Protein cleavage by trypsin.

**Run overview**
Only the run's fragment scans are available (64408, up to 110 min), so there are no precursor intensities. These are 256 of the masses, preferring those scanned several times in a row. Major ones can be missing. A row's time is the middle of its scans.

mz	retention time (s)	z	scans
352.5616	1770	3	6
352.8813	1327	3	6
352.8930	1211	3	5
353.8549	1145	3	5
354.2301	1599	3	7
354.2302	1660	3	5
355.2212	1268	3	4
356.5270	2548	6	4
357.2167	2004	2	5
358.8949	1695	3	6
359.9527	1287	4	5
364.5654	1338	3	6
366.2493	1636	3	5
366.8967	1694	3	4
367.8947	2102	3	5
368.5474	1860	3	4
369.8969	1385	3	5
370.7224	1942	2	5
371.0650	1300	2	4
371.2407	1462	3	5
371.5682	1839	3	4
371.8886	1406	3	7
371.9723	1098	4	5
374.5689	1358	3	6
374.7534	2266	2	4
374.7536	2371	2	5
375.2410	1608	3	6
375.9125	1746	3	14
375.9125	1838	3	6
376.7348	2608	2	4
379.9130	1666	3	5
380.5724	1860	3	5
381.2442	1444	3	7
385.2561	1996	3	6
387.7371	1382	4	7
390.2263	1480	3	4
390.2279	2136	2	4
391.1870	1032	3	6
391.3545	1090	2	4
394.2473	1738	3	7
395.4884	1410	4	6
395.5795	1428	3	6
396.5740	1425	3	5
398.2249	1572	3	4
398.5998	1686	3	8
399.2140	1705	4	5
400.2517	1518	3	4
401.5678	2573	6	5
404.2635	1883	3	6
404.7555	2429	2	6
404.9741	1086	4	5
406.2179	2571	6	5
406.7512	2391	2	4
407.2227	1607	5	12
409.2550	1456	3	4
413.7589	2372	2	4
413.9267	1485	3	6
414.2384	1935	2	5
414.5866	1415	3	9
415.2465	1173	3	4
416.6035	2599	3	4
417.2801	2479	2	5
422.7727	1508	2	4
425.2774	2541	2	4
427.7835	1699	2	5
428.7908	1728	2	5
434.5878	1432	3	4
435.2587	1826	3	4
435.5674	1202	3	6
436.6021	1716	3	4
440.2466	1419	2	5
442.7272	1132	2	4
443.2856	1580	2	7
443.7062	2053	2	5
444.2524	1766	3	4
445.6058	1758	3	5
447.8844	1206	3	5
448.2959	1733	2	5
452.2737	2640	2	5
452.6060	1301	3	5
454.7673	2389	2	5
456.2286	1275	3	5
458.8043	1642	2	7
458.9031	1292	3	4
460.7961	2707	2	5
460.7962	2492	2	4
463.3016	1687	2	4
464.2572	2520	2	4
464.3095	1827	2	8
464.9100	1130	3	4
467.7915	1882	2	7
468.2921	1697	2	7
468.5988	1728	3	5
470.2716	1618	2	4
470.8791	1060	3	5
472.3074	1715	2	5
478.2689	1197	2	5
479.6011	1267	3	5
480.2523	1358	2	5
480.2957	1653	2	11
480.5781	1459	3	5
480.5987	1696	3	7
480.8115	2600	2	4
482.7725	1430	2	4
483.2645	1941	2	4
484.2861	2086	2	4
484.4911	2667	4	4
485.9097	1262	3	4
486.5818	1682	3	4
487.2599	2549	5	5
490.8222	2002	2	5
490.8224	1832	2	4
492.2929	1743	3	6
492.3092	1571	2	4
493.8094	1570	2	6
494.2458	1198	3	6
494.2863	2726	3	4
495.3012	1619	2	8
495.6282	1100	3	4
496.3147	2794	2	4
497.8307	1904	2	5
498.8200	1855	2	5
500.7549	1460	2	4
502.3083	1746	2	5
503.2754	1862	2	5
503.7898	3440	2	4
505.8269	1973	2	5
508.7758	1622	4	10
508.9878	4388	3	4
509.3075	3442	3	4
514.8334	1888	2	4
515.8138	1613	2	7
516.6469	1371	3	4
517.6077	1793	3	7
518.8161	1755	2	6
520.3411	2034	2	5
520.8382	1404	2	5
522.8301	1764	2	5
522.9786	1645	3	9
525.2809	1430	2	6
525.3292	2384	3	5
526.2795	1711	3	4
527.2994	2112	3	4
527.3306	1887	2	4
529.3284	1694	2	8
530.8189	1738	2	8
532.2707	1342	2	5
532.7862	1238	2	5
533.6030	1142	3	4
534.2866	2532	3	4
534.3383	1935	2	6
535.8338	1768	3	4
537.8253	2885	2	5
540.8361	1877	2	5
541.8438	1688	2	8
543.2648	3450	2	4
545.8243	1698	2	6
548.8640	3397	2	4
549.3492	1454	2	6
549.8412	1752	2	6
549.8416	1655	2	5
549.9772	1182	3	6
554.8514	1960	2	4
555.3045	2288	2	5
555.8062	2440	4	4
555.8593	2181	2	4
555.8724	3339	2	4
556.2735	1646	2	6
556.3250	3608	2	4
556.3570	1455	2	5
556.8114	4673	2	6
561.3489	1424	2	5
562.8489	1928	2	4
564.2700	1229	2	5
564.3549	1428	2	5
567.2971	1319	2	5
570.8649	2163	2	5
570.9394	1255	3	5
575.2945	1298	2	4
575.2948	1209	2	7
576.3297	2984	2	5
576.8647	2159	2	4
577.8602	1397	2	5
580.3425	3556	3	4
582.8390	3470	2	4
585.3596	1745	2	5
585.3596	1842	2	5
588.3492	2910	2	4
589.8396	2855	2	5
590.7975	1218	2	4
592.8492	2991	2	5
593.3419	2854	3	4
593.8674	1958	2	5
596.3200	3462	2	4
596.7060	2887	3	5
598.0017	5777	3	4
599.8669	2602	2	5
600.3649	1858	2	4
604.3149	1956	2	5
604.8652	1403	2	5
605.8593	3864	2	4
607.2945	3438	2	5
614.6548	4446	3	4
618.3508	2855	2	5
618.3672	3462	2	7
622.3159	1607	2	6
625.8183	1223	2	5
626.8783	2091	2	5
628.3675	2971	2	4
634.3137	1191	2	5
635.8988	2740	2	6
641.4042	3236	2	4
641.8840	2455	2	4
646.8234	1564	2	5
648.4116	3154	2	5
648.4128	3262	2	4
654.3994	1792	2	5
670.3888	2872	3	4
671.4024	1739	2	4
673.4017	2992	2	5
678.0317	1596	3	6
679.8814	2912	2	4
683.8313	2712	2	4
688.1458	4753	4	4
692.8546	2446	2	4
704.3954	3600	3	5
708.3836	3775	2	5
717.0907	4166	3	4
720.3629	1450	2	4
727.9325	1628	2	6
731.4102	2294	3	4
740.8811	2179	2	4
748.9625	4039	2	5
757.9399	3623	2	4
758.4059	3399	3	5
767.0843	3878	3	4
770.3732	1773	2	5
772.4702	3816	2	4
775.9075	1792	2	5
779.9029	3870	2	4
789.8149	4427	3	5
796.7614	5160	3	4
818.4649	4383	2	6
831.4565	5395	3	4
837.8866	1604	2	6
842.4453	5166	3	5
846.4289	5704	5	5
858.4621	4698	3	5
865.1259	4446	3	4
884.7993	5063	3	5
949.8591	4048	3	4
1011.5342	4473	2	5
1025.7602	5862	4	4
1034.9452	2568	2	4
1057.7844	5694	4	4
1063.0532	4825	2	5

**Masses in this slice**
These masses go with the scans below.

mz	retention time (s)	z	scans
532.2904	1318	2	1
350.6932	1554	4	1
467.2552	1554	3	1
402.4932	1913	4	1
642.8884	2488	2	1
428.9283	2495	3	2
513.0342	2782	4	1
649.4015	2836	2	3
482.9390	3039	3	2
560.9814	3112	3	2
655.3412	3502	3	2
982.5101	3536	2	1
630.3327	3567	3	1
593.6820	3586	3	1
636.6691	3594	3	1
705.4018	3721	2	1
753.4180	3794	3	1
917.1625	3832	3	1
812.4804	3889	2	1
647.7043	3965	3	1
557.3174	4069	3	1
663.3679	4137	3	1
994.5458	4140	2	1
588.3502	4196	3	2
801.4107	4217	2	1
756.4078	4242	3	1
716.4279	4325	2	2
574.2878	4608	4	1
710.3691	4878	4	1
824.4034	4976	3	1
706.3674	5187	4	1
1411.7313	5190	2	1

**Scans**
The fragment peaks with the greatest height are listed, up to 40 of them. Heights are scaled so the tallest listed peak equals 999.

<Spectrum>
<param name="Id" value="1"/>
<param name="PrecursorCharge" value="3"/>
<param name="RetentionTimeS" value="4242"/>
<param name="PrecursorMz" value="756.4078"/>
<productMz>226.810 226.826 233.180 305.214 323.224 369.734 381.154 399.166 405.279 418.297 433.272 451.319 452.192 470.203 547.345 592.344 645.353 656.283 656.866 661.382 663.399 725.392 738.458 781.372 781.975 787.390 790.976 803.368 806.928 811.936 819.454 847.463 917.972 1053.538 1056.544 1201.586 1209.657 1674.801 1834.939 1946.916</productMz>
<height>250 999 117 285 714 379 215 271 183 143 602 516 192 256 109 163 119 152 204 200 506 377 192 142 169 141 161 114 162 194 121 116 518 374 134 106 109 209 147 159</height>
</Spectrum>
Candidates:
- [TMTpro]-QPDLNWENLDMRK[TMTpro] 90%
Fragment matches:
m/z 451.32: y(1)
m/z 738.46: y(3)
m/z 369.73: y(3)++
m/z 1209.66: y(7)
m/z 811.94: y(10)++
m/z 1834.94: y(12)
m/z 917.97: y(12)++
m/z 433.27: b(1)
m/z 645.35: b(3)
m/z 405.28: a(1)
m/z 305.21: whole tag

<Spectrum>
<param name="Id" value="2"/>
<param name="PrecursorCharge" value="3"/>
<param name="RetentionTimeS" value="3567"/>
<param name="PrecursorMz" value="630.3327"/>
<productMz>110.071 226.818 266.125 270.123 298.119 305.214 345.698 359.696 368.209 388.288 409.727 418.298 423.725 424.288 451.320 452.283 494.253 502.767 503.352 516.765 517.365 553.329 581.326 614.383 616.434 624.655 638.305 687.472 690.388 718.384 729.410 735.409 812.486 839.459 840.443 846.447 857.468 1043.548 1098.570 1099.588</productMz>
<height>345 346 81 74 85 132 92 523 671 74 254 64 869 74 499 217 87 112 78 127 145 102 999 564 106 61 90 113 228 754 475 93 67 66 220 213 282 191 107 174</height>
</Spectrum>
Candidates:
- [TMTpro]-FEHQWQDYK[TMTpro] 99%
Fragment matches:
m/z 451.32: y(1)
m/z 614.38: y(2)
m/z 729.41: y(3)
m/z 857.47: y(4)
m/z 1043.55: y(5)
m/z 452.28: b(1)
m/z 581.33: b(2)
m/z 718.38: b(3)
m/z 359.70: b(3)++
m/z 846.45: b(4)
m/z 423.73: b(4)++
m/z 516.77: b(5)++
m/z 638.31: b(7)++
m/z 839.46: y(4)-H2O
m/z 840.44: y(4)-NH3
m/z 424.29: a(1)
m/z 553.33: a(2)
m/z 690.39: a(3)
m/z 624.66: prec-NH3+++
m/z 266.13: internal-HQ
m/z 110.07: Imm-H
m/z 305.21: whole tag

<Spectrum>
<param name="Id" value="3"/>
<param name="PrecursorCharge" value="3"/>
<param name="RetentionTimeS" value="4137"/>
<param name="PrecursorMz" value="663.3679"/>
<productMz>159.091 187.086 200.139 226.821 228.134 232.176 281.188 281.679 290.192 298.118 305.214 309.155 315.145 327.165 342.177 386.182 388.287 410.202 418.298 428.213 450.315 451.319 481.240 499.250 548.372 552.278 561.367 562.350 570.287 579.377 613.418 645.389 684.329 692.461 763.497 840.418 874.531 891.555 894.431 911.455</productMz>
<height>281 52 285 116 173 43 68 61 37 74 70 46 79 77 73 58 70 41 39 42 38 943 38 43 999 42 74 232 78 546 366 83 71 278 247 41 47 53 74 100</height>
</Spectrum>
Candidates:
- NINPTQTAAWQALQK[TMTpro] 99%
Fragment matches:
m/z 451.32: y(1)
m/z 579.38: y(2)
m/z 290.19: y(2)++
m/z 692.46: y(3)
m/z 763.50: y(4)
m/z 891.56: y(5)
m/z 228.13: b(2)
m/z 342.18: b(3)
m/z 840.42: b(8)
m/z 911.46: b(9)
m/z 561.37: y(2)-H2O
m/z 562.35: y(2)-NH3
m/z 281.68: y(2)-NH3++
m/z 874.53: y(5)-NH3
m/z 894.43: b(9)-NH3
m/z 200.14: a(2)
m/z 309.16: internal-PTQ-H2O
m/z 315.15: internal-WQ
m/z 327.17: internal-PTQ
m/z 386.18: internal-AWQ
m/z 428.21: internal-PTQT
m/z 499.25: internal-PTQTA
m/z 570.29: internal-PTQTAA
m/z 159.09: Imm-W
m/z 305.21: whole tag

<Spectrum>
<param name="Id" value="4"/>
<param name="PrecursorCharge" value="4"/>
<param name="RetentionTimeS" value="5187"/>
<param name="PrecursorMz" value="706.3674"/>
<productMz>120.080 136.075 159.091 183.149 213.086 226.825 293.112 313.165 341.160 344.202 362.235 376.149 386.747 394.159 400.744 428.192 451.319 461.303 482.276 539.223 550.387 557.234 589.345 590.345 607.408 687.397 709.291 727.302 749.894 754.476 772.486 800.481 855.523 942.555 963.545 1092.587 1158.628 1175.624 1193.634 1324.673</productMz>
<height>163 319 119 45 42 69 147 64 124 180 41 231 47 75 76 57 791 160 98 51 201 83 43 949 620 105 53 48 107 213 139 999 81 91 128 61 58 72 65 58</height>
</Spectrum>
Candidates:
- [TMTpro]-GVEPIYETMPGWSESTFGVK[TMTpro] 99%
Fragment matches:
m/z 451.32: y(1)
m/z 550.39: y(2)
m/z 607.41: y(3)
m/z 754.48: y(4)
m/z 855.52: y(5)
m/z 942.56: y(6)
m/z 1158.63: y(8)
m/z 749.89: y(11)++
m/z 362.24: b(1)
m/z 461.30: b(2)
m/z 590.35: b(3)
m/z 687.40: b(4)
m/z 800.48: b(5)
m/z 963.55: b(6)
m/z 1092.59: b(7)
m/z 1193.63: b(8)
m/z 1324.67: b(9)
m/z 1175.62: b(8)-H2O
m/z 772.49: a(5)
m/z 293.11: internal-YE
m/z 341.16: internal-PGW
m/z 376.15: internal-YET-H2O
m/z 394.16: internal-YET
m/z 428.19: internal-PGWS
m/z 557.23: internal-PGWSE
m/z 120.08: Imm-F
m/z 136.08: Imm-Y
m/z 159.09: Imm-W

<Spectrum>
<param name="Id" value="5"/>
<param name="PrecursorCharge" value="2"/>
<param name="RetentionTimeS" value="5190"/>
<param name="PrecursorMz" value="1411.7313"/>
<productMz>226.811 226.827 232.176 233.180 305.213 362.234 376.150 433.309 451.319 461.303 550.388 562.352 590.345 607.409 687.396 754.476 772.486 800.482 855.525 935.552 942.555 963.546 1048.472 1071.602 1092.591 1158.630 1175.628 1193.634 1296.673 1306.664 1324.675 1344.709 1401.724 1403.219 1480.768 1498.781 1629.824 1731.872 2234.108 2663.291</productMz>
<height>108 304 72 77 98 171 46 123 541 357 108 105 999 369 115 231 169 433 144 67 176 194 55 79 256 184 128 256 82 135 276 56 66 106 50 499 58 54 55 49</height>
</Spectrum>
Same neutral mass as scan 4, at another charge and at about the same time. Recurring here: that scan's b(9), y(1), y(2), y(3), y(4), y(5), y(6) and y(8).
Candidates:
- [TMTpro]-GVEPIYETMPGWSESTFGVK[TMTpro] 99%
Fragment matches:
m/z 451.32: y(1)
m/z 550.39: y(2)
m/z 607.41: y(3)
m/z 754.48: y(4)
m/z 855.53: y(5)
m/z 942.56: y(6)
m/z 1071.60: y(7)
m/z 1158.63: y(8)
m/z 1344.71: y(9)
m/z 1401.72: y(10)
m/z 1498.78: y(11)
m/z 1629.82: y(12)
m/z 362.23: b(1)
m/z 461.30: b(2)
m/z 590.35: b(3)
m/z 687.40: b(4)
m/z 800.48: b(5)
m/z 963.55: b(6)
m/z 1092.59: b(7)
m/z 1193.63: b(8)
m/z 1324.68: b(9)
m/z 1480.77: y(11)-H2O
m/z 1175.63: b(8)-H2O
m/z 1306.66: b(9)-H2O
m/z 433.31: a(2)
m/z 562.35: a(3)
m/z 772.49: a(5)
m/z 935.55: a(6)
m/z 1296.67: a(9)
m/z 1403.22: prec-NH3++
m/z 305.21: whole tag

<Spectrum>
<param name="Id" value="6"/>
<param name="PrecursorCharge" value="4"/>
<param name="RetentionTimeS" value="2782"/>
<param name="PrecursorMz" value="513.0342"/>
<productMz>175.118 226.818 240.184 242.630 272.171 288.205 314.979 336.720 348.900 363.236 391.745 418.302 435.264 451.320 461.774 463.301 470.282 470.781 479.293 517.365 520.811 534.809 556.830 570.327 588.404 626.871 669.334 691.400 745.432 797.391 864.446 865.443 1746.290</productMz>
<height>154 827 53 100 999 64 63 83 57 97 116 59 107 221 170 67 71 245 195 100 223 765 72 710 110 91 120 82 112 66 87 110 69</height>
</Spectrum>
Candidates:
- [TMTpro]-IVAHGSAQALQANPDPR 99%
Fragment matches:
m/z 175.12: y(1)
m/z 272.17: y(2)
m/z 242.63: y(4)++
m/z 669.33: y(6)
m/z 797.39: y(7)
m/z 418.30: b(1)
m/z 517.37: b(2)
m/z 588.40: b(3)
m/z 363.24: b(4)++
m/z 391.75: b(5)++
m/z 435.26: b(6)++
m/z 470.78: b(7)++
m/z 534.81: b(8)++
m/z 570.33: b(9)++
m/z 626.87: b(10)++
m/z 461.77: b(7)-H2O++

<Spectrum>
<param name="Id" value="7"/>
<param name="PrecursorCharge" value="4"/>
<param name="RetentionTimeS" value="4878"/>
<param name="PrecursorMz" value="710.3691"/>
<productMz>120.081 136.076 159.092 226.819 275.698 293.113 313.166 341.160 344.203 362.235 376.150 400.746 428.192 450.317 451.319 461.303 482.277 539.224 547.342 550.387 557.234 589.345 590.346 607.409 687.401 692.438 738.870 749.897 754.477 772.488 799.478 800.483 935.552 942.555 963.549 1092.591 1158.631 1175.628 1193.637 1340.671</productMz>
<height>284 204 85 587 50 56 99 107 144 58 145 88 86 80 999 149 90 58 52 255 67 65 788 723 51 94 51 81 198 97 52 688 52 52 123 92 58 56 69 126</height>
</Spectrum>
Relative to scan 5, this peptide measures about 16.00 Da heavier. Recurring here: scan 5's b(7), b(8), y(1), y(2), y(3), y(4), y(6) and y(8). Shifted by that mass: scan 5's b(9) to 1340.67.
Candidates:
- [TMTpro]-GVEPIYETM[Oxidation]PGWSESTFGVK[TMTpro] 99%
Fragment matches:
m/z 451.32: y(1)
m/z 550.39: y(2)
m/z 275.70: y(2)++
m/z 607.41: y(3)
m/z 754.48: y(4)
m/z 942.56: y(6)
m/z 1158.63: y(8)
m/z 749.90: y(11)++
m/z 362.24: b(1)
m/z 461.30: b(2)
m/z 590.35: b(3)
m/z 687.40: b(4)
m/z 800.48: b(5)
m/z 963.55: b(6)
m/z 1092.59: b(7)
m/z 1193.64: b(8)
m/z 1340.67: b(9)
m/z 1175.63: b(8)-H2O
m/z 772.49: a(5)
m/z 935.55: a(6)
m/z 293.11: internal-YE
m/z 341.16: internal-PGW
m/z 428.19: internal-PGWS
m/z 557.23: internal-PGWSE
m/z 120.08: Imm-F
m/z 136.08: Imm-Y
m/z 159.09: Imm-W

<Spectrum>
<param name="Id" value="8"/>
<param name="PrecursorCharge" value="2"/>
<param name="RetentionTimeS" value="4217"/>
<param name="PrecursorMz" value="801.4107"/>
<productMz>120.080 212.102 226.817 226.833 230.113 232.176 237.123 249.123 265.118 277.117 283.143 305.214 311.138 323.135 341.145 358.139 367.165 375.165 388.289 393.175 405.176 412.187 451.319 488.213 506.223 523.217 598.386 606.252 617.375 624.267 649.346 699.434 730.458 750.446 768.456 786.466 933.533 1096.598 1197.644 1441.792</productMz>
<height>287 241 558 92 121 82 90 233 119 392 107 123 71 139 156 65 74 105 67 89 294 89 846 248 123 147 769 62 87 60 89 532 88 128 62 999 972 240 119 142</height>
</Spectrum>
Candidates:
- FEQTYFSTFK[TMTpro] 99%
Fragment matches:
m/z 451.32: y(1)
m/z 598.39: y(2)
m/z 699.43: y(3)
m/z 786.47: y(4)
m/z 933.53: y(5)
m/z 1096.60: y(6)
m/z 1197.64: y(7)
m/z 277.12: b(2)
m/z 405.18: b(3)
m/z 506.22: b(4)
m/z 768.46: y(4)-H2O
m/z 488.21: b(4)-H2O
m/z 249.12: a(2)
m/z 212.10: internal-QT-H2O
m/z 230.11: internal-QT
m/z 237.12: internal-TY-CO
m/z 265.12: internal-TY
m/z 283.14: internal-YF-CO
m/z 311.14: internal-YF
m/z 375.17: internal-QTY-H2O
m/z 393.18: internal-QTY
m/z 412.19: internal-TYF
m/z 120.08: Imm-F
m/z 305.21: whole tag

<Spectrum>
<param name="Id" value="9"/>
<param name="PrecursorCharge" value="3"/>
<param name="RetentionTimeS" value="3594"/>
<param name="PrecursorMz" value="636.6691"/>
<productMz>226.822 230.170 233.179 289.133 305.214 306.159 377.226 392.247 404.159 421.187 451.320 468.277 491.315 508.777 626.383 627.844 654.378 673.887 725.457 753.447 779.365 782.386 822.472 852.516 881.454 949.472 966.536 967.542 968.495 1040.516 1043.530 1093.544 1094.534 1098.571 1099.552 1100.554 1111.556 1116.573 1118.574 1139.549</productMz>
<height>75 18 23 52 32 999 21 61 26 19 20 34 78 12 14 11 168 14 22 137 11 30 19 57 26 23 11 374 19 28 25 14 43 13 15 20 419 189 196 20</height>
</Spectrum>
Candidates:
- [TMTpro]-FLQ[Deamidated]QHGITPNYER 20%
- [TMTpro]-FLQQ[Deamidated]HGITPNYER 20%
These differ only in where the modification sits.
Fragment matches under the best match:
m/z 779.37: y(6)
m/z 949.47: y(8)
m/z 822.47: b(4)
m/z 508.78: b(6)++
m/z 305.21: whole tag

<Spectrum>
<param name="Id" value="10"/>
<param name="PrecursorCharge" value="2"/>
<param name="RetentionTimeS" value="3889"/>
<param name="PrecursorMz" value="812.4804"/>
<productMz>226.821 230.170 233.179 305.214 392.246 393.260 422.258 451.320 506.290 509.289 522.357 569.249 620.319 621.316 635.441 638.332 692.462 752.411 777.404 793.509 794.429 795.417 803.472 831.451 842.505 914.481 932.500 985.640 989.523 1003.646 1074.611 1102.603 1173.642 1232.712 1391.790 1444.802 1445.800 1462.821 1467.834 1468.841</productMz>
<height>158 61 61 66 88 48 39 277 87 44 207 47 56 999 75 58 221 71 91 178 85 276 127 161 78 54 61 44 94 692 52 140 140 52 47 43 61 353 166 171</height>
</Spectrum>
Candidates:
- [TMTpro]-SNDPLTGLAK[TMTpro] 99%
Fragment matches:
m/z 451.32: y(1)
m/z 522.36: y(2)
m/z 635.44: y(3)
m/z 692.46: y(4)
m/z 793.51: y(5)
m/z 1003.65: y(7)
m/z 1232.71: y(9)
m/z 392.25: b(1)
m/z 506.29: b(2)
m/z 621.32: b(3)
m/z 831.45: b(5)
m/z 932.50: b(6)
m/z 989.52: b(7)
m/z 1102.60: b(8)
m/z 1173.64: b(9)
m/z 985.64: y(7)-H2O
m/z 914.48: b(6)-H2O
m/z 1074.61: a(8)
m/z 803.47: prec-H2O++
m/z 305.21: whole tag

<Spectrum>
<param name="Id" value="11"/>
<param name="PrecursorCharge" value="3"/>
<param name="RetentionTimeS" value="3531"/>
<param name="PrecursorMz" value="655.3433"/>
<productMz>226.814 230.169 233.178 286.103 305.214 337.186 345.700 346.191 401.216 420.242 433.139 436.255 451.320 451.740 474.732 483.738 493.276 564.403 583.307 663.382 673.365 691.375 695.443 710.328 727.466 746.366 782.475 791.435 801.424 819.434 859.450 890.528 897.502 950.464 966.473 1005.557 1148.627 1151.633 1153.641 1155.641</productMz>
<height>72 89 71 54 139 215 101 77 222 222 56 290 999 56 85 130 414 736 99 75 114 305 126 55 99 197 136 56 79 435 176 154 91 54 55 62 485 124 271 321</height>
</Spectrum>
Candidates:
- [TMTpro]-MGPTQM[Oxidation]TDSMIK[TMTpro] 99%
Fragment matches:
m/z 451.32: y(1)
m/z 564.40: y(2)
m/z 695.44: y(3)
m/z 782.48: y(4)
m/z 897.50: y(5)
m/z 436.26: b(1)
m/z 493.28: b(2)
m/z 691.38: b(4)
m/z 819.43: b(5)
m/z 966.47: b(6)
m/z 673.37: b(4)-H2O
m/z 801.42: b(5)-H2O
m/z 663.38: a(4)
m/z 791.44: a(5)
m/z 305.21: whole tag

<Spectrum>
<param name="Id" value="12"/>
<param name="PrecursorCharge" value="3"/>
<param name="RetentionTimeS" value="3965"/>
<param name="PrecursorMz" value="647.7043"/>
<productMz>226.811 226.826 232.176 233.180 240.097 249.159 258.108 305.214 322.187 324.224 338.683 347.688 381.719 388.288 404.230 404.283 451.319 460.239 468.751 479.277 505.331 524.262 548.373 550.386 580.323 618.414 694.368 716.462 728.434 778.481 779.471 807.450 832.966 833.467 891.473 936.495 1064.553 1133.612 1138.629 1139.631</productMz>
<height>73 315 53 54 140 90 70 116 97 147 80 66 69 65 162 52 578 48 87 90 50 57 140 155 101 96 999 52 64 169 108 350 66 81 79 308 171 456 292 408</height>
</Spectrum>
Candidates:
- [TMTpro]-SSTNIEQVMPVK[TMTpro] 99%
Fragment matches:
m/z 451.32: y(1)
m/z 550.39: y(2)
m/z 324.22: y(3)++
m/z 778.48: y(4)
m/z 479.28: b(2)
m/z 580.32: b(3)
m/z 694.37: b(4)
m/z 807.45: b(5)
m/z 936.50: b(6)
m/z 1064.55: b(7)
m/z 240.10: internal-EQ-H2O
m/z 258.11: internal-EQ
m/z 305.21: whole tag

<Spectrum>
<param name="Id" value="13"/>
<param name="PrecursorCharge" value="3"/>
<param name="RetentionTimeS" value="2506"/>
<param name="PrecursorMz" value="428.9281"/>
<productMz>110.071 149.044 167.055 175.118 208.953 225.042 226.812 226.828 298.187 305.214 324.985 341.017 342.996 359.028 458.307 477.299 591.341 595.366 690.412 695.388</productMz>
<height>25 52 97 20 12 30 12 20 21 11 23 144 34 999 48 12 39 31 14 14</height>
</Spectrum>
Candidates:
- [TMTpro]-ATNVHAVLR 90%
Fragment matches:
m/z 175.12: y(1)
m/z 458.31: y(4)
m/z 595.37: y(5)
m/z 298.19: y(5)++
m/z 477.30: b(2)
m/z 591.34: b(3)
m/z 690.41: b(4)
m/z 110.07: Imm-H
m/z 305.21: whole tag

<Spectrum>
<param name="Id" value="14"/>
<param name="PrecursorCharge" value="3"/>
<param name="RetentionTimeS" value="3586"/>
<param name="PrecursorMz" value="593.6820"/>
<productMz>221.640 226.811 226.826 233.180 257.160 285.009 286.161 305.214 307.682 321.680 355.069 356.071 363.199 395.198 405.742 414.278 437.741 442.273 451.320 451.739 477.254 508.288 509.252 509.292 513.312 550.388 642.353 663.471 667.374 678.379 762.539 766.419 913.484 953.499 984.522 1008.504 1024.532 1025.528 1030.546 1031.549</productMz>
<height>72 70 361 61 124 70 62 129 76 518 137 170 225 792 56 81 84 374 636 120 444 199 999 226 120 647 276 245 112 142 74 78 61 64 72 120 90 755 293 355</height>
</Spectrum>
Candidates:
- [TMTpro]-HAEM[Oxidation]LDVIVK[TMTpro] 99%
Fragment matches:
m/z 451.32: y(1)
m/z 550.39: y(2)
m/z 663.47: y(3)
m/z 762.54: y(4)
m/z 442.27: b(1)
m/z 221.64: b(1)++
m/z 513.31: b(2)
m/z 257.16: b(2)++
m/z 642.35: b(3)
m/z 321.68: b(3)++
m/z 395.20: b(4)++
m/z 451.74: b(5)++
m/z 509.25: b(6)++
m/z 953.50: b(6)-CH4SO
m/z 414.28: a(1)
m/z 305.21: whole tag

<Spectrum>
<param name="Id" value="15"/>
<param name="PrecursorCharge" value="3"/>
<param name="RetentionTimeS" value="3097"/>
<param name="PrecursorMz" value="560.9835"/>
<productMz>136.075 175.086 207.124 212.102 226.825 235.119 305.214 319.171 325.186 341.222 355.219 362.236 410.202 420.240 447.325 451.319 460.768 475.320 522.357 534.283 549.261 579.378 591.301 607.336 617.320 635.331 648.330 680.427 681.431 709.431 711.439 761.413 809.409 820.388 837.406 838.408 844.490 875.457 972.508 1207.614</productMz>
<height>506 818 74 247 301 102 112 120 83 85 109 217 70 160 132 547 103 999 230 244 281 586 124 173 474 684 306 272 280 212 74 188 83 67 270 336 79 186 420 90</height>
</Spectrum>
Candidates:
- [TMTpro]-GIPHPNIVTESGR 99%
Fragment matches:
m/z 319.17: y(3)
m/z 549.26: y(5)
m/z 648.33: y(6)
m/z 761.41: y(7)
m/z 875.46: y(8)
m/z 972.51: y(9)
m/z 362.24: b(1)
m/z 475.32: b(2)
m/z 709.43: b(4)
m/z 355.22: b(4)++
m/z 460.77: b(6)++
m/z 447.33: a(2)
m/z 681.43: a(4)
m/z 325.19: internal-PNI
m/z 305.21: whole tag

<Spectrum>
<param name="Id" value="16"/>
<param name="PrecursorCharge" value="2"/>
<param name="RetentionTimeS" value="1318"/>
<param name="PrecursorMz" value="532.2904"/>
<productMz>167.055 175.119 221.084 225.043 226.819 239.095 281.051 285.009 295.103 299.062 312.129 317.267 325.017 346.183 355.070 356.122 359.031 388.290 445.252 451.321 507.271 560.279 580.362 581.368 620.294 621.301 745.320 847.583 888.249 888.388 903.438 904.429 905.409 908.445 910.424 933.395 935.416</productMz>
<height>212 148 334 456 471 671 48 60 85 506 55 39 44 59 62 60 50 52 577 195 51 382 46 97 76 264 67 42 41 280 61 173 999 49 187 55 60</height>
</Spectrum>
Candidates: none found

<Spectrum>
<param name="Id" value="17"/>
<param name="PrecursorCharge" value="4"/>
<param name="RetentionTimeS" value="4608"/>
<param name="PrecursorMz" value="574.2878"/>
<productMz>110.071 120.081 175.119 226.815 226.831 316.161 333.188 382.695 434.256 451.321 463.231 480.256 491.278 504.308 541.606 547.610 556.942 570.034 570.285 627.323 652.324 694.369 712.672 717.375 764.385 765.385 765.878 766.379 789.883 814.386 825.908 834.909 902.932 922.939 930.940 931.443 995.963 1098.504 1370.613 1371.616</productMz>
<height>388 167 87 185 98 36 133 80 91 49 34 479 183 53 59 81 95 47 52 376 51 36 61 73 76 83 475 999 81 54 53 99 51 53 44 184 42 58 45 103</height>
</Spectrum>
Candidates:
- [TMTpro]-EGPEGWREGLDHFFSAR 99%
Fragment matches:
m/z 175.12: y(1)
m/z 333.19: y(3)
m/z 480.26: y(4)
m/z 627.32: y(5)
m/z 764.39: y(6)
m/z 382.70: y(6)++
m/z 930.94: y(16)++
m/z 434.26: b(1)
m/z 491.28: b(2)
m/z 717.38: b(4)
m/z 765.88: b(11)++
m/z 316.16: y(3)-NH3
m/z 463.23: y(4)-NH3
m/z 570.03: prec-NH3++++
m/z 110.07: Imm-H
m/z 120.08: Imm-F
m/z 570.29: prec-NH3++++ iso1

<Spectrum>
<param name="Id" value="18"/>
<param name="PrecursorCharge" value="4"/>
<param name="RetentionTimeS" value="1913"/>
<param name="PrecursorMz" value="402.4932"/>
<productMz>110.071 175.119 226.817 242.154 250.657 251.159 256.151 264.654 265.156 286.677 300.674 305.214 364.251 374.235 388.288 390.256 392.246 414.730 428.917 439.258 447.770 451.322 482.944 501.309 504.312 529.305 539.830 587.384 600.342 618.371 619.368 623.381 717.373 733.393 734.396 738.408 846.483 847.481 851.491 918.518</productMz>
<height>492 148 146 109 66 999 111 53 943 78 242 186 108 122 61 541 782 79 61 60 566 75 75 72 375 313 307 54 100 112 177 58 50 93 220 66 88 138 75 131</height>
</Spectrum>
Candidates:
- [TMTpro]-SHALN[Deamidated]ATK[TMTpro]R 99%
Fragment matches:
m/z 175.12: y(1)
m/z 390.26: y(4)++
m/z 447.77: y(5)++
m/z 504.31: y(6)++
m/z 539.83: y(7)++
m/z 392.25: b(1)
m/z 529.31: b(2)
m/z 265.16: b(2)++
m/z 600.34: b(3)
m/z 300.67: b(3)++
m/z 414.73: b(5)++
m/z 439.26: y(5)-NH3++
m/z 256.15: b(2)-H2O++
m/z 364.25: a(1)
m/z 501.31: a(2)
m/z 110.07: Imm-H
m/z 305.21: whole tag

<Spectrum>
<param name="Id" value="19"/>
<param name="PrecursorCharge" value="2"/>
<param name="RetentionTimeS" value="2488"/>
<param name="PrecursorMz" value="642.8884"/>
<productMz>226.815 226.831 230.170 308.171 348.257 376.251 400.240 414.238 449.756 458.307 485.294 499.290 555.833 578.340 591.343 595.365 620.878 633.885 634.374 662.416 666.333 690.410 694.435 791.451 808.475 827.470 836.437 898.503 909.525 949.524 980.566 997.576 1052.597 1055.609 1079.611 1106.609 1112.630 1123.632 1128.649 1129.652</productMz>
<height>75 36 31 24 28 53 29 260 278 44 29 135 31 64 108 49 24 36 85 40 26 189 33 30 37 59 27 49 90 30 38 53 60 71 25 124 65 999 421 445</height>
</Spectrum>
Same neutral mass as scan 13, at another charge and at about the same time. Shared peaks include scan 13's b(3), b(4), y(4) and y(5).
Candidates:
- [TMTpro]-ATNVHAVLR 99%
Fragment matches:
m/z 458.31: y(4)
m/z 595.37: y(5)
m/z 694.44: y(6)
m/z 808.48: y(7)
m/z 909.53: y(8)
m/z 376.25: b(1)
m/z 591.34: b(3)
m/z 690.41: b(4)
m/z 827.47: b(5)
m/z 414.24: b(5)++
m/z 898.50: b(6)
m/z 449.76: b(6)++
m/z 997.58: b(7)
m/z 499.29: b(7)++
m/z 555.83: b(8)++
m/z 578.34: y(5)-NH3
m/z 791.45: y(7)-NH3
m/z 348.26: a(1)
m/z 662.42: a(4)
m/z 633.89: prec-H2O++
m/z 634.37: prec-NH3++
m/z 308.17: internal-VHA

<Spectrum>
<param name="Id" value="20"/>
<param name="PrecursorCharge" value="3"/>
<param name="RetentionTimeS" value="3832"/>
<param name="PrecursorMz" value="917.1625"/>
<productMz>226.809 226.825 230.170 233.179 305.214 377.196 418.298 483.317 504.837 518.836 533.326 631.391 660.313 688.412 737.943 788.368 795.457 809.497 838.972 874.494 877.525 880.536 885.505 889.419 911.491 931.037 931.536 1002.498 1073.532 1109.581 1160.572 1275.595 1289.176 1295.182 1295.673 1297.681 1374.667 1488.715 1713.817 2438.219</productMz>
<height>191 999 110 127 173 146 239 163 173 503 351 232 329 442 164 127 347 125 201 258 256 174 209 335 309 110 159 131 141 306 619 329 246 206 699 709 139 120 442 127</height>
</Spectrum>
Candidates:
- [TMTpro]-IDK[TMTpro]APQNVDSALTQGPEMAR 99%
Fragment matches:
m/z 377.20: y(3)
m/z 660.31: y(6)
m/z 788.37: y(7)
m/z 889.42: y(8)
m/z 1002.50: y(9)
m/z 1073.53: y(10)
m/z 1160.57: y(11)
m/z 1275.60: y(12)
m/z 1374.67: y(13)
m/z 1488.72: y(14)
m/z 1713.82: y(16)
m/z 418.30: b(1)
m/z 533.33: b(2)
m/z 483.32: b(3)++
m/z 518.84: b(4)++
m/z 631.39: b(6)++
m/z 688.41: b(7)++
m/z 737.94: b(8)++
m/z 795.46: b(9)++
m/z 838.97: b(10)++
m/z 874.49: b(11)++
m/z 931.04: b(12)++
m/z 911.49: prec-NH3+++
m/z 305.21: whole tag
m/z 931.54: b(12)++ iso1

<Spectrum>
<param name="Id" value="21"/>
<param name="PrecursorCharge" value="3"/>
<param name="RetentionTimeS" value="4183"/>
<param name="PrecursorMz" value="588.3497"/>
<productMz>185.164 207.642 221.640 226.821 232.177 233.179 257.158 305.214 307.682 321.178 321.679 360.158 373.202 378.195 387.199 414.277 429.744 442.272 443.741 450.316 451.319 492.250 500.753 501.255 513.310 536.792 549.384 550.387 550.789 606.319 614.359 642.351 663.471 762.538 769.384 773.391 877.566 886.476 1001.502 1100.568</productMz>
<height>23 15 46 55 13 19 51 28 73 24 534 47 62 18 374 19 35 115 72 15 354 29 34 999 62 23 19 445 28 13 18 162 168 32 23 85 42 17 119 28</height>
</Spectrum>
Against scan 14, the neutral mass is about 16.00 Da lighter. Shared peaks include that scan's b(2), b(2)++, b(3), b(3)++, y(1), y(2), y(3) and y(4). Moved by the same mass, divided by the ion's charge: that scan's b(4)++ to 387.20, b(5)++ to 443.74, b(6)++ to 501.26.
Candidates:
- [TMTpro]-HAEMLDVIVK[TMTpro] 99%
Fragment matches:
m/z 451.32: y(1)
m/z 550.39: y(2)
m/z 663.47: y(3)
m/z 762.54: y(4)
m/z 877.57: y(5)
m/z 442.27: b(1)
m/z 221.64: b(1)++
m/z 513.31: b(2)
m/z 257.16: b(2)++
m/z 642.35: b(3)
m/z 321.68: b(3)++
m/z 773.39: b(4)
m/z 387.20: b(4)++
m/z 886.48: b(5)
m/z 443.74: b(5)++
m/z 1001.50: b(6)
m/z 501.26: b(6)++
m/z 1100.57: b(7)
m/z 550.79: b(7)++
m/z 378.20: b(4)-H2O++
m/z 492.25: b(6)-H2O++
m/z 414.28: a(1)
m/z 614.36: a(3)
m/z 360.16: internal-MLD
m/z 305.21: whole tag

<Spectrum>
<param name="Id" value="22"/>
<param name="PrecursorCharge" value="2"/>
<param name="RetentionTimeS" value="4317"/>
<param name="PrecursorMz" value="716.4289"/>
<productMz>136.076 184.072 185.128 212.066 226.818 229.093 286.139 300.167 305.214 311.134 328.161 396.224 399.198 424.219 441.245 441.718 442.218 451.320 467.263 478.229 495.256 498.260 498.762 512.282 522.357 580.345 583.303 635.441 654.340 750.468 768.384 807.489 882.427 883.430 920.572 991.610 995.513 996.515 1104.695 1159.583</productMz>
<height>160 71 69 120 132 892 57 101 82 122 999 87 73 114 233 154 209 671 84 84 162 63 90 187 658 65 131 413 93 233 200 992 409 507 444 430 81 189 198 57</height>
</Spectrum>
Candidates:
- NNVLALGDLAK[TMTpro] 99%
Fragment matches:
m/z 451.32: y(1)
m/z 522.36: y(2)
m/z 635.44: y(3)
m/z 750.47: y(4)
m/z 807.49: y(5)
m/z 920.57: y(6)
m/z 991.61: y(7)
m/z 1104.70: y(8)
m/z 229.09: b(2)
m/z 328.16: b(3)
m/z 441.25: b(4)
m/z 512.28: b(5)
m/z 212.07: b(2)-NH3
m/z 311.13: b(3)-NH3
m/z 424.22: b(4)-NH3
m/z 495.26: b(5)-NH3
m/z 300.17: a(3)
m/z 185.13: internal-LA
m/z 286.14: internal-LGD
m/z 305.21: whole tag

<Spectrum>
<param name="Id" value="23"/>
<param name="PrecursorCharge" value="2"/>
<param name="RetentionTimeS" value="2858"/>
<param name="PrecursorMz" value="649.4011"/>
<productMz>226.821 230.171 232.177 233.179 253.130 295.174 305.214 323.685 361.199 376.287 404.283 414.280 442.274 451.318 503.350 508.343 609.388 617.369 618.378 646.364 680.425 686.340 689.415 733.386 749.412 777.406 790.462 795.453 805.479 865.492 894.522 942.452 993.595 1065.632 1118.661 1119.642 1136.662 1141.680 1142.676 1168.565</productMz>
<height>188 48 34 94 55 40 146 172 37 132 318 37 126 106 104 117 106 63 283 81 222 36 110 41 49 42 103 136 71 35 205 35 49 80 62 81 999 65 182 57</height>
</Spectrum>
Candidates:
- [TMTpro]-VVDATGK[TMTpro] 45%
- [TMTpro]-VDVATGK[TMTpro] 30%
These differ by one swap of neighbours.
Fragment matches under the best match:
m/z 451.32: y(1)
m/z 508.34: y(2)
m/z 609.39: y(3)
m/z 680.43: y(4)
m/z 795.45: y(5)
m/z 894.52: y(6)
m/z 404.28: b(1)
m/z 503.35: b(2)
m/z 618.38: b(3)
m/z 689.42: b(4)
m/z 790.46: b(5)
m/z 376.29: a(1)
m/z 305.21: whole tag

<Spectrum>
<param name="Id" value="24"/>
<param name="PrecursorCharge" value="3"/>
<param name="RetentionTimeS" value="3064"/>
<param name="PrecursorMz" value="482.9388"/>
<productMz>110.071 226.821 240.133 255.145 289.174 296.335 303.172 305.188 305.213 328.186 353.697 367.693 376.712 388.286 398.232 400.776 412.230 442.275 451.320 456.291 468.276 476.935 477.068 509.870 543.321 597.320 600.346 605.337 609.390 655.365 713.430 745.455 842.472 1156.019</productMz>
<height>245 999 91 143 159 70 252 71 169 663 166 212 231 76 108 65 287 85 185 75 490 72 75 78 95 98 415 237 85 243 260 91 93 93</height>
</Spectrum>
Candidates:
- [TMTpro]-YHELGSLAPR 99%
Fragment matches:
m/z 456.29: y(4)
m/z 543.32: y(5)
m/z 600.35: y(6)
m/z 713.43: y(7)
m/z 842.47: y(8)
m/z 468.28: b(1)
m/z 605.34: b(2)
m/z 303.17: b(2)++
m/z 367.69: b(3)++
m/z 255.15: y(2)-NH3
m/z 476.94: prec-H2O+++
m/z 110.07: Imm-H
m/z 305.21: whole tag

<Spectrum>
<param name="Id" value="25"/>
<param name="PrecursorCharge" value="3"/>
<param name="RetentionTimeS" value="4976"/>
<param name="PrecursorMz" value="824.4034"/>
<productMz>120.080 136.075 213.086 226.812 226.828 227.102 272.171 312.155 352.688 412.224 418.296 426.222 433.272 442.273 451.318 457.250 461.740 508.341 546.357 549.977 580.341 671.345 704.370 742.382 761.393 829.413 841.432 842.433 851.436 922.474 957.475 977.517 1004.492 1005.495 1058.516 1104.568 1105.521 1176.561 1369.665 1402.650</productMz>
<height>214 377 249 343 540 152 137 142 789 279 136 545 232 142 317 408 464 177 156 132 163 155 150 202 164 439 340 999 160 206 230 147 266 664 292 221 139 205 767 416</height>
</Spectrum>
Candidates:
- [TMTpro]-HFDFAFPEAENTWATVER 90%
Fragment matches:
m/z 761.39: y(6)
m/z 1105.52: y(9)
m/z 1176.56: y(10)
m/z 1402.65: y(12)
m/z 442.27: b(1)
m/z 704.37: b(3)
m/z 352.69: b(3)++
m/z 851.44: b(4)
m/z 426.22: b(4)++
m/z 922.47: b(5)
m/z 461.74: b(5)++
m/z 120.08: Imm-F
Probably co-isolated: [TMTpro]-QFFDYVPDVTQSAVDNAPR, charge 3, m/z 825.08; its peaks: y(2) 272.17, y(4) 457.25, b(2) 580.34, y(6) 671.35, y(7) 742.38, y(8) 829.41, b(4) 842.43, y(9) 957.48, b(5) 1005.50, y(10) 1058.52, b(6) 1104.57, y(13) 1369.67

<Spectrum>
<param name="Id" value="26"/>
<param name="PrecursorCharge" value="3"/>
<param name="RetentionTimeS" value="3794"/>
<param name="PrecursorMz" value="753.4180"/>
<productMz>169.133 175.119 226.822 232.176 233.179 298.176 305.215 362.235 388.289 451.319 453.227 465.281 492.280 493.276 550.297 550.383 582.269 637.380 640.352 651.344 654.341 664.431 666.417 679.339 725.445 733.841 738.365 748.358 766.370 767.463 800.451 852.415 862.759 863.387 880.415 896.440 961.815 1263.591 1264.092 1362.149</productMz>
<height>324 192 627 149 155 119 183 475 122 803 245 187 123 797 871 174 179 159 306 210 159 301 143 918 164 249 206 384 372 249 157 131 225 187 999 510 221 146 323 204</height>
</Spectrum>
Candidates:
- [TMTpro]-YVVTPN[Deamidated]GLATHYADK[TMTpro] 55%
- [TMTpro]-YVVTPNGLATHYADK[TMTpro] picked at isotope +1 15%
The extra dalton could be deamidation or an isotope peak.
Fragment matches under the best match:
m/z 451.32: y(1)
m/z 637.38: y(3)
m/z 800.45: y(4)
m/z 640.35: y(9)++
m/z 666.42: b(3)
m/z 767.46: b(4)
m/z 305.22: whole tag

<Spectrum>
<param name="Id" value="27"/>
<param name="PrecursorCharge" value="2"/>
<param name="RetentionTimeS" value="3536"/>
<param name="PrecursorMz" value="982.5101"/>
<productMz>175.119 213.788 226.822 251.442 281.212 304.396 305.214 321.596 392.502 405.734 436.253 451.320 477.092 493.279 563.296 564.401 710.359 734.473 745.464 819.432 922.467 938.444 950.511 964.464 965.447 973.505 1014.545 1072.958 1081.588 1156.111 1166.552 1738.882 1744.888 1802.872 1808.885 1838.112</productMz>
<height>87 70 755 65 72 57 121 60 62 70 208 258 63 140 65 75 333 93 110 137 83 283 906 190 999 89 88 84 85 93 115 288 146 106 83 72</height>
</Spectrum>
The same neutral mass as scan 11, at another charge and at about the same time. A modification may sit on another residue here, which would move the fragments between the two sites. The peaks in common include that scan's b(1), b(2), b(5), y(1) and y(2).
Candidates:
- [TMTpro]-MGPTQMTDSM[Oxidation]IK[TMTpro] 99%
Fragment matches:
m/z 451.32: y(1)
m/z 564.40: y(2)
m/z 1014.55: y(6)
m/z 436.25: b(1)
m/z 493.28: b(2)
m/z 819.43: b(5)
m/z 1166.55: b(8)
m/z 734.47: y(4)-CH4SO
m/z 1081.59: y(7)-CH4SO
m/z 950.51: prec-CH4SO++
m/z 973.51: prec-H2O++
m/z 305.21: whole tag

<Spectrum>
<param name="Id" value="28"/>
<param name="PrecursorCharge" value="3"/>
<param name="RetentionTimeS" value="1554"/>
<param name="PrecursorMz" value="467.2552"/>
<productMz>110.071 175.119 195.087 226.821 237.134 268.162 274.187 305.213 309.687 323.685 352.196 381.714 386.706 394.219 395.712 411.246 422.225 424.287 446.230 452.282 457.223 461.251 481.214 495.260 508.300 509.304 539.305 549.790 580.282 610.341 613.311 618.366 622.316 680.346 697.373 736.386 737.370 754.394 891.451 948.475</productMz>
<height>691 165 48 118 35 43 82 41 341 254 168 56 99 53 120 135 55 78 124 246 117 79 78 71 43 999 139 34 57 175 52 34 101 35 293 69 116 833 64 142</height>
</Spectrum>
Candidates:
- [TMTpro]-FGHGSAQHVR 99%
Fragment matches:
m/z 175.12: y(1)
m/z 274.19: y(2)
m/z 411.25: y(3)
m/z 539.31: y(4)
m/z 610.34: y(5)
m/z 697.37: y(6)
m/z 754.39: y(7)
m/z 891.45: y(8)
m/z 446.23: y(8)++
m/z 948.48: y(9)
m/z 452.28: b(1)
m/z 509.30: b(2)
m/z 323.69: b(3)++
m/z 352.20: b(4)++
m/z 395.71: b(5)++
m/z 495.26: b(7)++
m/z 394.22: y(3)-NH3
m/z 680.35: y(6)-NH3
m/z 736.39: y(7)-H2O
m/z 737.37: y(7)-NH3
m/z 386.71: b(5)-H2O++
m/z 422.23: b(6)-H2O++
m/z 424.29: a(1)
m/z 618.37: a(3)
m/z 461.25: prec-H2O+++
m/z 195.09: internal-GH
m/z 237.13: internal-HV
m/z 110.07: Imm-H
m/z 305.21: whole tag

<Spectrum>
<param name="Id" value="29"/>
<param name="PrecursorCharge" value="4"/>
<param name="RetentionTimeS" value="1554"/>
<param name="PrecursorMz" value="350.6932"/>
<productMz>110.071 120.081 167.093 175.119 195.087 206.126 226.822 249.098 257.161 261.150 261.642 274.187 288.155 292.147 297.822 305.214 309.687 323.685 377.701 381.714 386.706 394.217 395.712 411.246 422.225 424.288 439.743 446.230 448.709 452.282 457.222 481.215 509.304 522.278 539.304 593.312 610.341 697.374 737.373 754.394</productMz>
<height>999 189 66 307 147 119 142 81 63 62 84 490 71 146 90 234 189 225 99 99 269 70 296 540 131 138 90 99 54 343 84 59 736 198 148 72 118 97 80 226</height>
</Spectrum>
The same neutral mass as scan 28, in a different charge state and at about the same time. The peaks in common include scan 28's y(1), y(2), y(3), y(4), y(5), y(6), y(7) and y(8)++.
Candidates:
- [TMTpro]-FGHGSAQHVR 99%
Fragment matches:
m/z 175.12: y(1)
m/z 274.19: y(2)
m/z 411.25: y(3)
m/z 206.13: y(3)++
m/z 539.30: y(4)
m/z 610.34: y(5)
m/z 697.37: y(6)
m/z 754.39: y(7)
m/z 377.70: y(7)++
m/z 446.23: y(8)++
m/z 297.82: y(8)+++
m/z 452.28: b(1)
m/z 509.30: b(2)
m/z 323.69: b(3)++
m/z 395.71: b(5)++
m/z 257.16: y(2)-NH3
m/z 394.22: y(3)-NH3
m/z 522.28: y(4)-NH3
m/z 261.64: y(4)-NH3++
m/z 593.31: y(5)-NH3
m/z 737.37: y(7)-NH3
m/z 386.71: b(5)-H2O++
m/z 422.23: b(6)-H2O++
m/z 424.29: a(1)
m/z 167.09: internal-GH-CO
m/z 195.09: internal-GH
m/z 110.07: Imm-H
m/z 120.08: Imm-F
m/z 305.21: whole tag

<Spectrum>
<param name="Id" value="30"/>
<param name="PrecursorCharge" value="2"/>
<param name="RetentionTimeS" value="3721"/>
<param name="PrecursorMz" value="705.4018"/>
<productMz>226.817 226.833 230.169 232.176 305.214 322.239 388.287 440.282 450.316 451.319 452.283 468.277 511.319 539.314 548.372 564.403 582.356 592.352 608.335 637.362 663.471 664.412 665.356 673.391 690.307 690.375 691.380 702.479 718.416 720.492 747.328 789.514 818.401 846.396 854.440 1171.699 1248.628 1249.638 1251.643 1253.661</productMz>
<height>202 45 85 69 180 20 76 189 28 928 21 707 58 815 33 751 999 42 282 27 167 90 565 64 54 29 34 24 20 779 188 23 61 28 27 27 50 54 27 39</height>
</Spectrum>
Candidates:
- [TMTpro]-YAC[Trioxidation]GVIK[TMTpro] 90%
Fragment matches:
m/z 451.32: y(1)
m/z 564.40: y(2)
m/z 663.47: y(3)
m/z 720.49: y(4)
m/z 468.28: b(1)
m/z 539.31: b(2)
m/z 690.31: b(3)
m/z 747.33: b(4)
m/z 846.40: b(5)
m/z 702.48: y(4)-H2O
m/z 440.28: a(1)
m/z 511.32: a(2)
m/z 818.40: a(5)
m/z 305.21: whole tag

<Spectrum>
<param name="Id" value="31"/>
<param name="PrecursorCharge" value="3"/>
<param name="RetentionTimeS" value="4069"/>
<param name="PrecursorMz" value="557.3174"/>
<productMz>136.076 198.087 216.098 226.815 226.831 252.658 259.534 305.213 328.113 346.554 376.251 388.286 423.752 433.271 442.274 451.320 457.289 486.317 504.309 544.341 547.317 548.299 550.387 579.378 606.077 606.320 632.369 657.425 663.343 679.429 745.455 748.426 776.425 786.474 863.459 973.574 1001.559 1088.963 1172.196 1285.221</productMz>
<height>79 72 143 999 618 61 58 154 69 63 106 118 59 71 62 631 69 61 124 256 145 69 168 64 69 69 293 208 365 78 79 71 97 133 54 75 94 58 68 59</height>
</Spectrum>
Candidates:
- [TMTpro]-WDGLSQEVK[TMTpro] 99%
Fragment matches:
m/z 451.32: y(1)
m/z 550.39: y(2)
m/z 679.43: y(3)
m/z 504.31: y(6)++
m/z 606.32: b(2)
m/z 663.34: b(3)
m/z 776.43: b(4)
m/z 863.46: b(5)
m/z 748.43: a(4)
m/z 305.21: whole tag

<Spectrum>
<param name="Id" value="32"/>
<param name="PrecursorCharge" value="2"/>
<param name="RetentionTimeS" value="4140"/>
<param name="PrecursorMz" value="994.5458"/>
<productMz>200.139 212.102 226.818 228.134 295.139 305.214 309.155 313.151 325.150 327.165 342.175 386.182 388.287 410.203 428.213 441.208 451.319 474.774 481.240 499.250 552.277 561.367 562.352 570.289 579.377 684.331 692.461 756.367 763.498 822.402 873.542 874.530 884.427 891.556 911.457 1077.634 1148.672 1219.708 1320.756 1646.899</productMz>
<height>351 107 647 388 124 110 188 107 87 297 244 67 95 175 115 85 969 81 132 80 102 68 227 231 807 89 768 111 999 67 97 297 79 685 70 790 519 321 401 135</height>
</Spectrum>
Same neutral mass as scan 3, in a different charge state and at about the same time. Recurring here: scan 3's b(2), b(3), b(9), y(1), y(2), y(3), y(4) and y(5).
Candidates:
- NINPTQTAAWQALQK[TMTpro] 99%
Fragment matches:
m/z 451.32: y(1)
m/z 579.38: y(2)
m/z 692.46: y(3)
m/z 763.50: y(4)
m/z 891.56: y(5)
m/z 1077.63: y(6)
m/z 1148.67: y(7)
m/z 1219.71: y(8)
m/z 1320.76: y(9)
m/z 228.13: b(2)
m/z 342.18: b(3)
m/z 911.46: b(9)
m/z 561.37: y(2)-H2O
m/z 562.35: y(2)-NH3
m/z 874.53: y(5)-NH3
m/z 325.15: b(3)-NH3
m/z 822.40: b(8)-H2O
m/z 200.14: a(2)
m/z 212.10: internal-NP
m/z 295.14: internal-NPT-H2O
m/z 309.16: internal-PTQ-H2O
m/z 313.15: internal-NPT
m/z 327.17: internal-PTQ
m/z 386.18: internal-AWQ
m/z 428.21: internal-PTQT
m/z 441.21: internal-NPTQ
m/z 499.25: internal-PTQTA
m/z 570.29: internal-PTQTAA
m/z 305.21: whole tag

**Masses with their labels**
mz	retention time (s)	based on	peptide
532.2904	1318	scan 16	unlabelled
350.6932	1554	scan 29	[TMTpro]-FGHGSAQHVR
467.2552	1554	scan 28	[TMTpro]-FGHGSAQHVR
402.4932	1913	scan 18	[TMTpro]-SHALN[Deamidated]ATK[TMTpro]R
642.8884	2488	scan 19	[TMTpro]-ATNVHAVLR
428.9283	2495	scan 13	[TMTpro]-ATNVHAVLR
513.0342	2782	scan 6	[TMTpro]-IVAHGSAQALQANPDPR
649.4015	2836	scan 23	[TMTpro]-VVDATGK[TMTpro] (only a guess)
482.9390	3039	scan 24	[TMTpro]-YHELGSLAPR
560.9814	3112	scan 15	[TMTpro]-GIPHPNIVTESGR
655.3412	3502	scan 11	[TMTpro]-MGPTQM[Oxidation]TDSMIK[TMTpro]
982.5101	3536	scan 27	[TMTpro]-MGPTQMTDSM[Oxidation]IK[TMTpro]
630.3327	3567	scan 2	[TMTpro]-FEHQWQDYK[TMTpro]
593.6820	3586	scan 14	[TMTpro]-HAEM[Oxidation]LDVIVK[TMTpro]
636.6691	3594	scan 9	[TMTpro]-FLQ[Deamidated]QHGITPNYER (only a guess)
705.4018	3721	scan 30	[TMTpro]-YAC[Trioxidation]GVIK[TMTpro]
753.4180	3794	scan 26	[TMTpro]-YVVTPN[Deamidated]GLATHYADK[TMTpro] (uncertain)
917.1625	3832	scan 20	[TMTpro]-IDK[TMTpro]APQNVDSALTQGPEMAR
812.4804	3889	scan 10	[TMTpro]-SNDPLTGLAK[TMTpro]
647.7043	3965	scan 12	[TMTpro]-SSTNIEQVMPVK[TMTpro]
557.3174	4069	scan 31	[TMTpro]-WDGLSQEVK[TMTpro]
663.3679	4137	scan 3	NINPTQTAAWQALQK[TMTpro]
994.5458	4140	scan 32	NINPTQTAAWQALQK[TMTpro]
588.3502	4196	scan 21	[TMTpro]-HAEMLDVIVK[TMTpro]
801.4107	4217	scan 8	FEQTYFSTFK[TMTpro]
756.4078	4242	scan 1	[TMTpro]-QPDLNWENLDMRK[TMTpro]
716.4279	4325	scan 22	NNVLALGDLAK[TMTpro]
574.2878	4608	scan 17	[TMTpro]-EGPEGWREGLDHFFSAR
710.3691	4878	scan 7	[TMTpro]-GVEPIYETM[Oxidation]PGWSESTFGVK[TMTpro]
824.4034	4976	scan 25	[TMTpro]-HFDFAFPEAENTWATVER
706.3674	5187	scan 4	[TMTpro]-GVEPIYETMPGWSESTFGVK[TMTpro]
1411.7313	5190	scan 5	[TMTpro]-GVEPIYETMPGWSESTFGVK[TMTpro]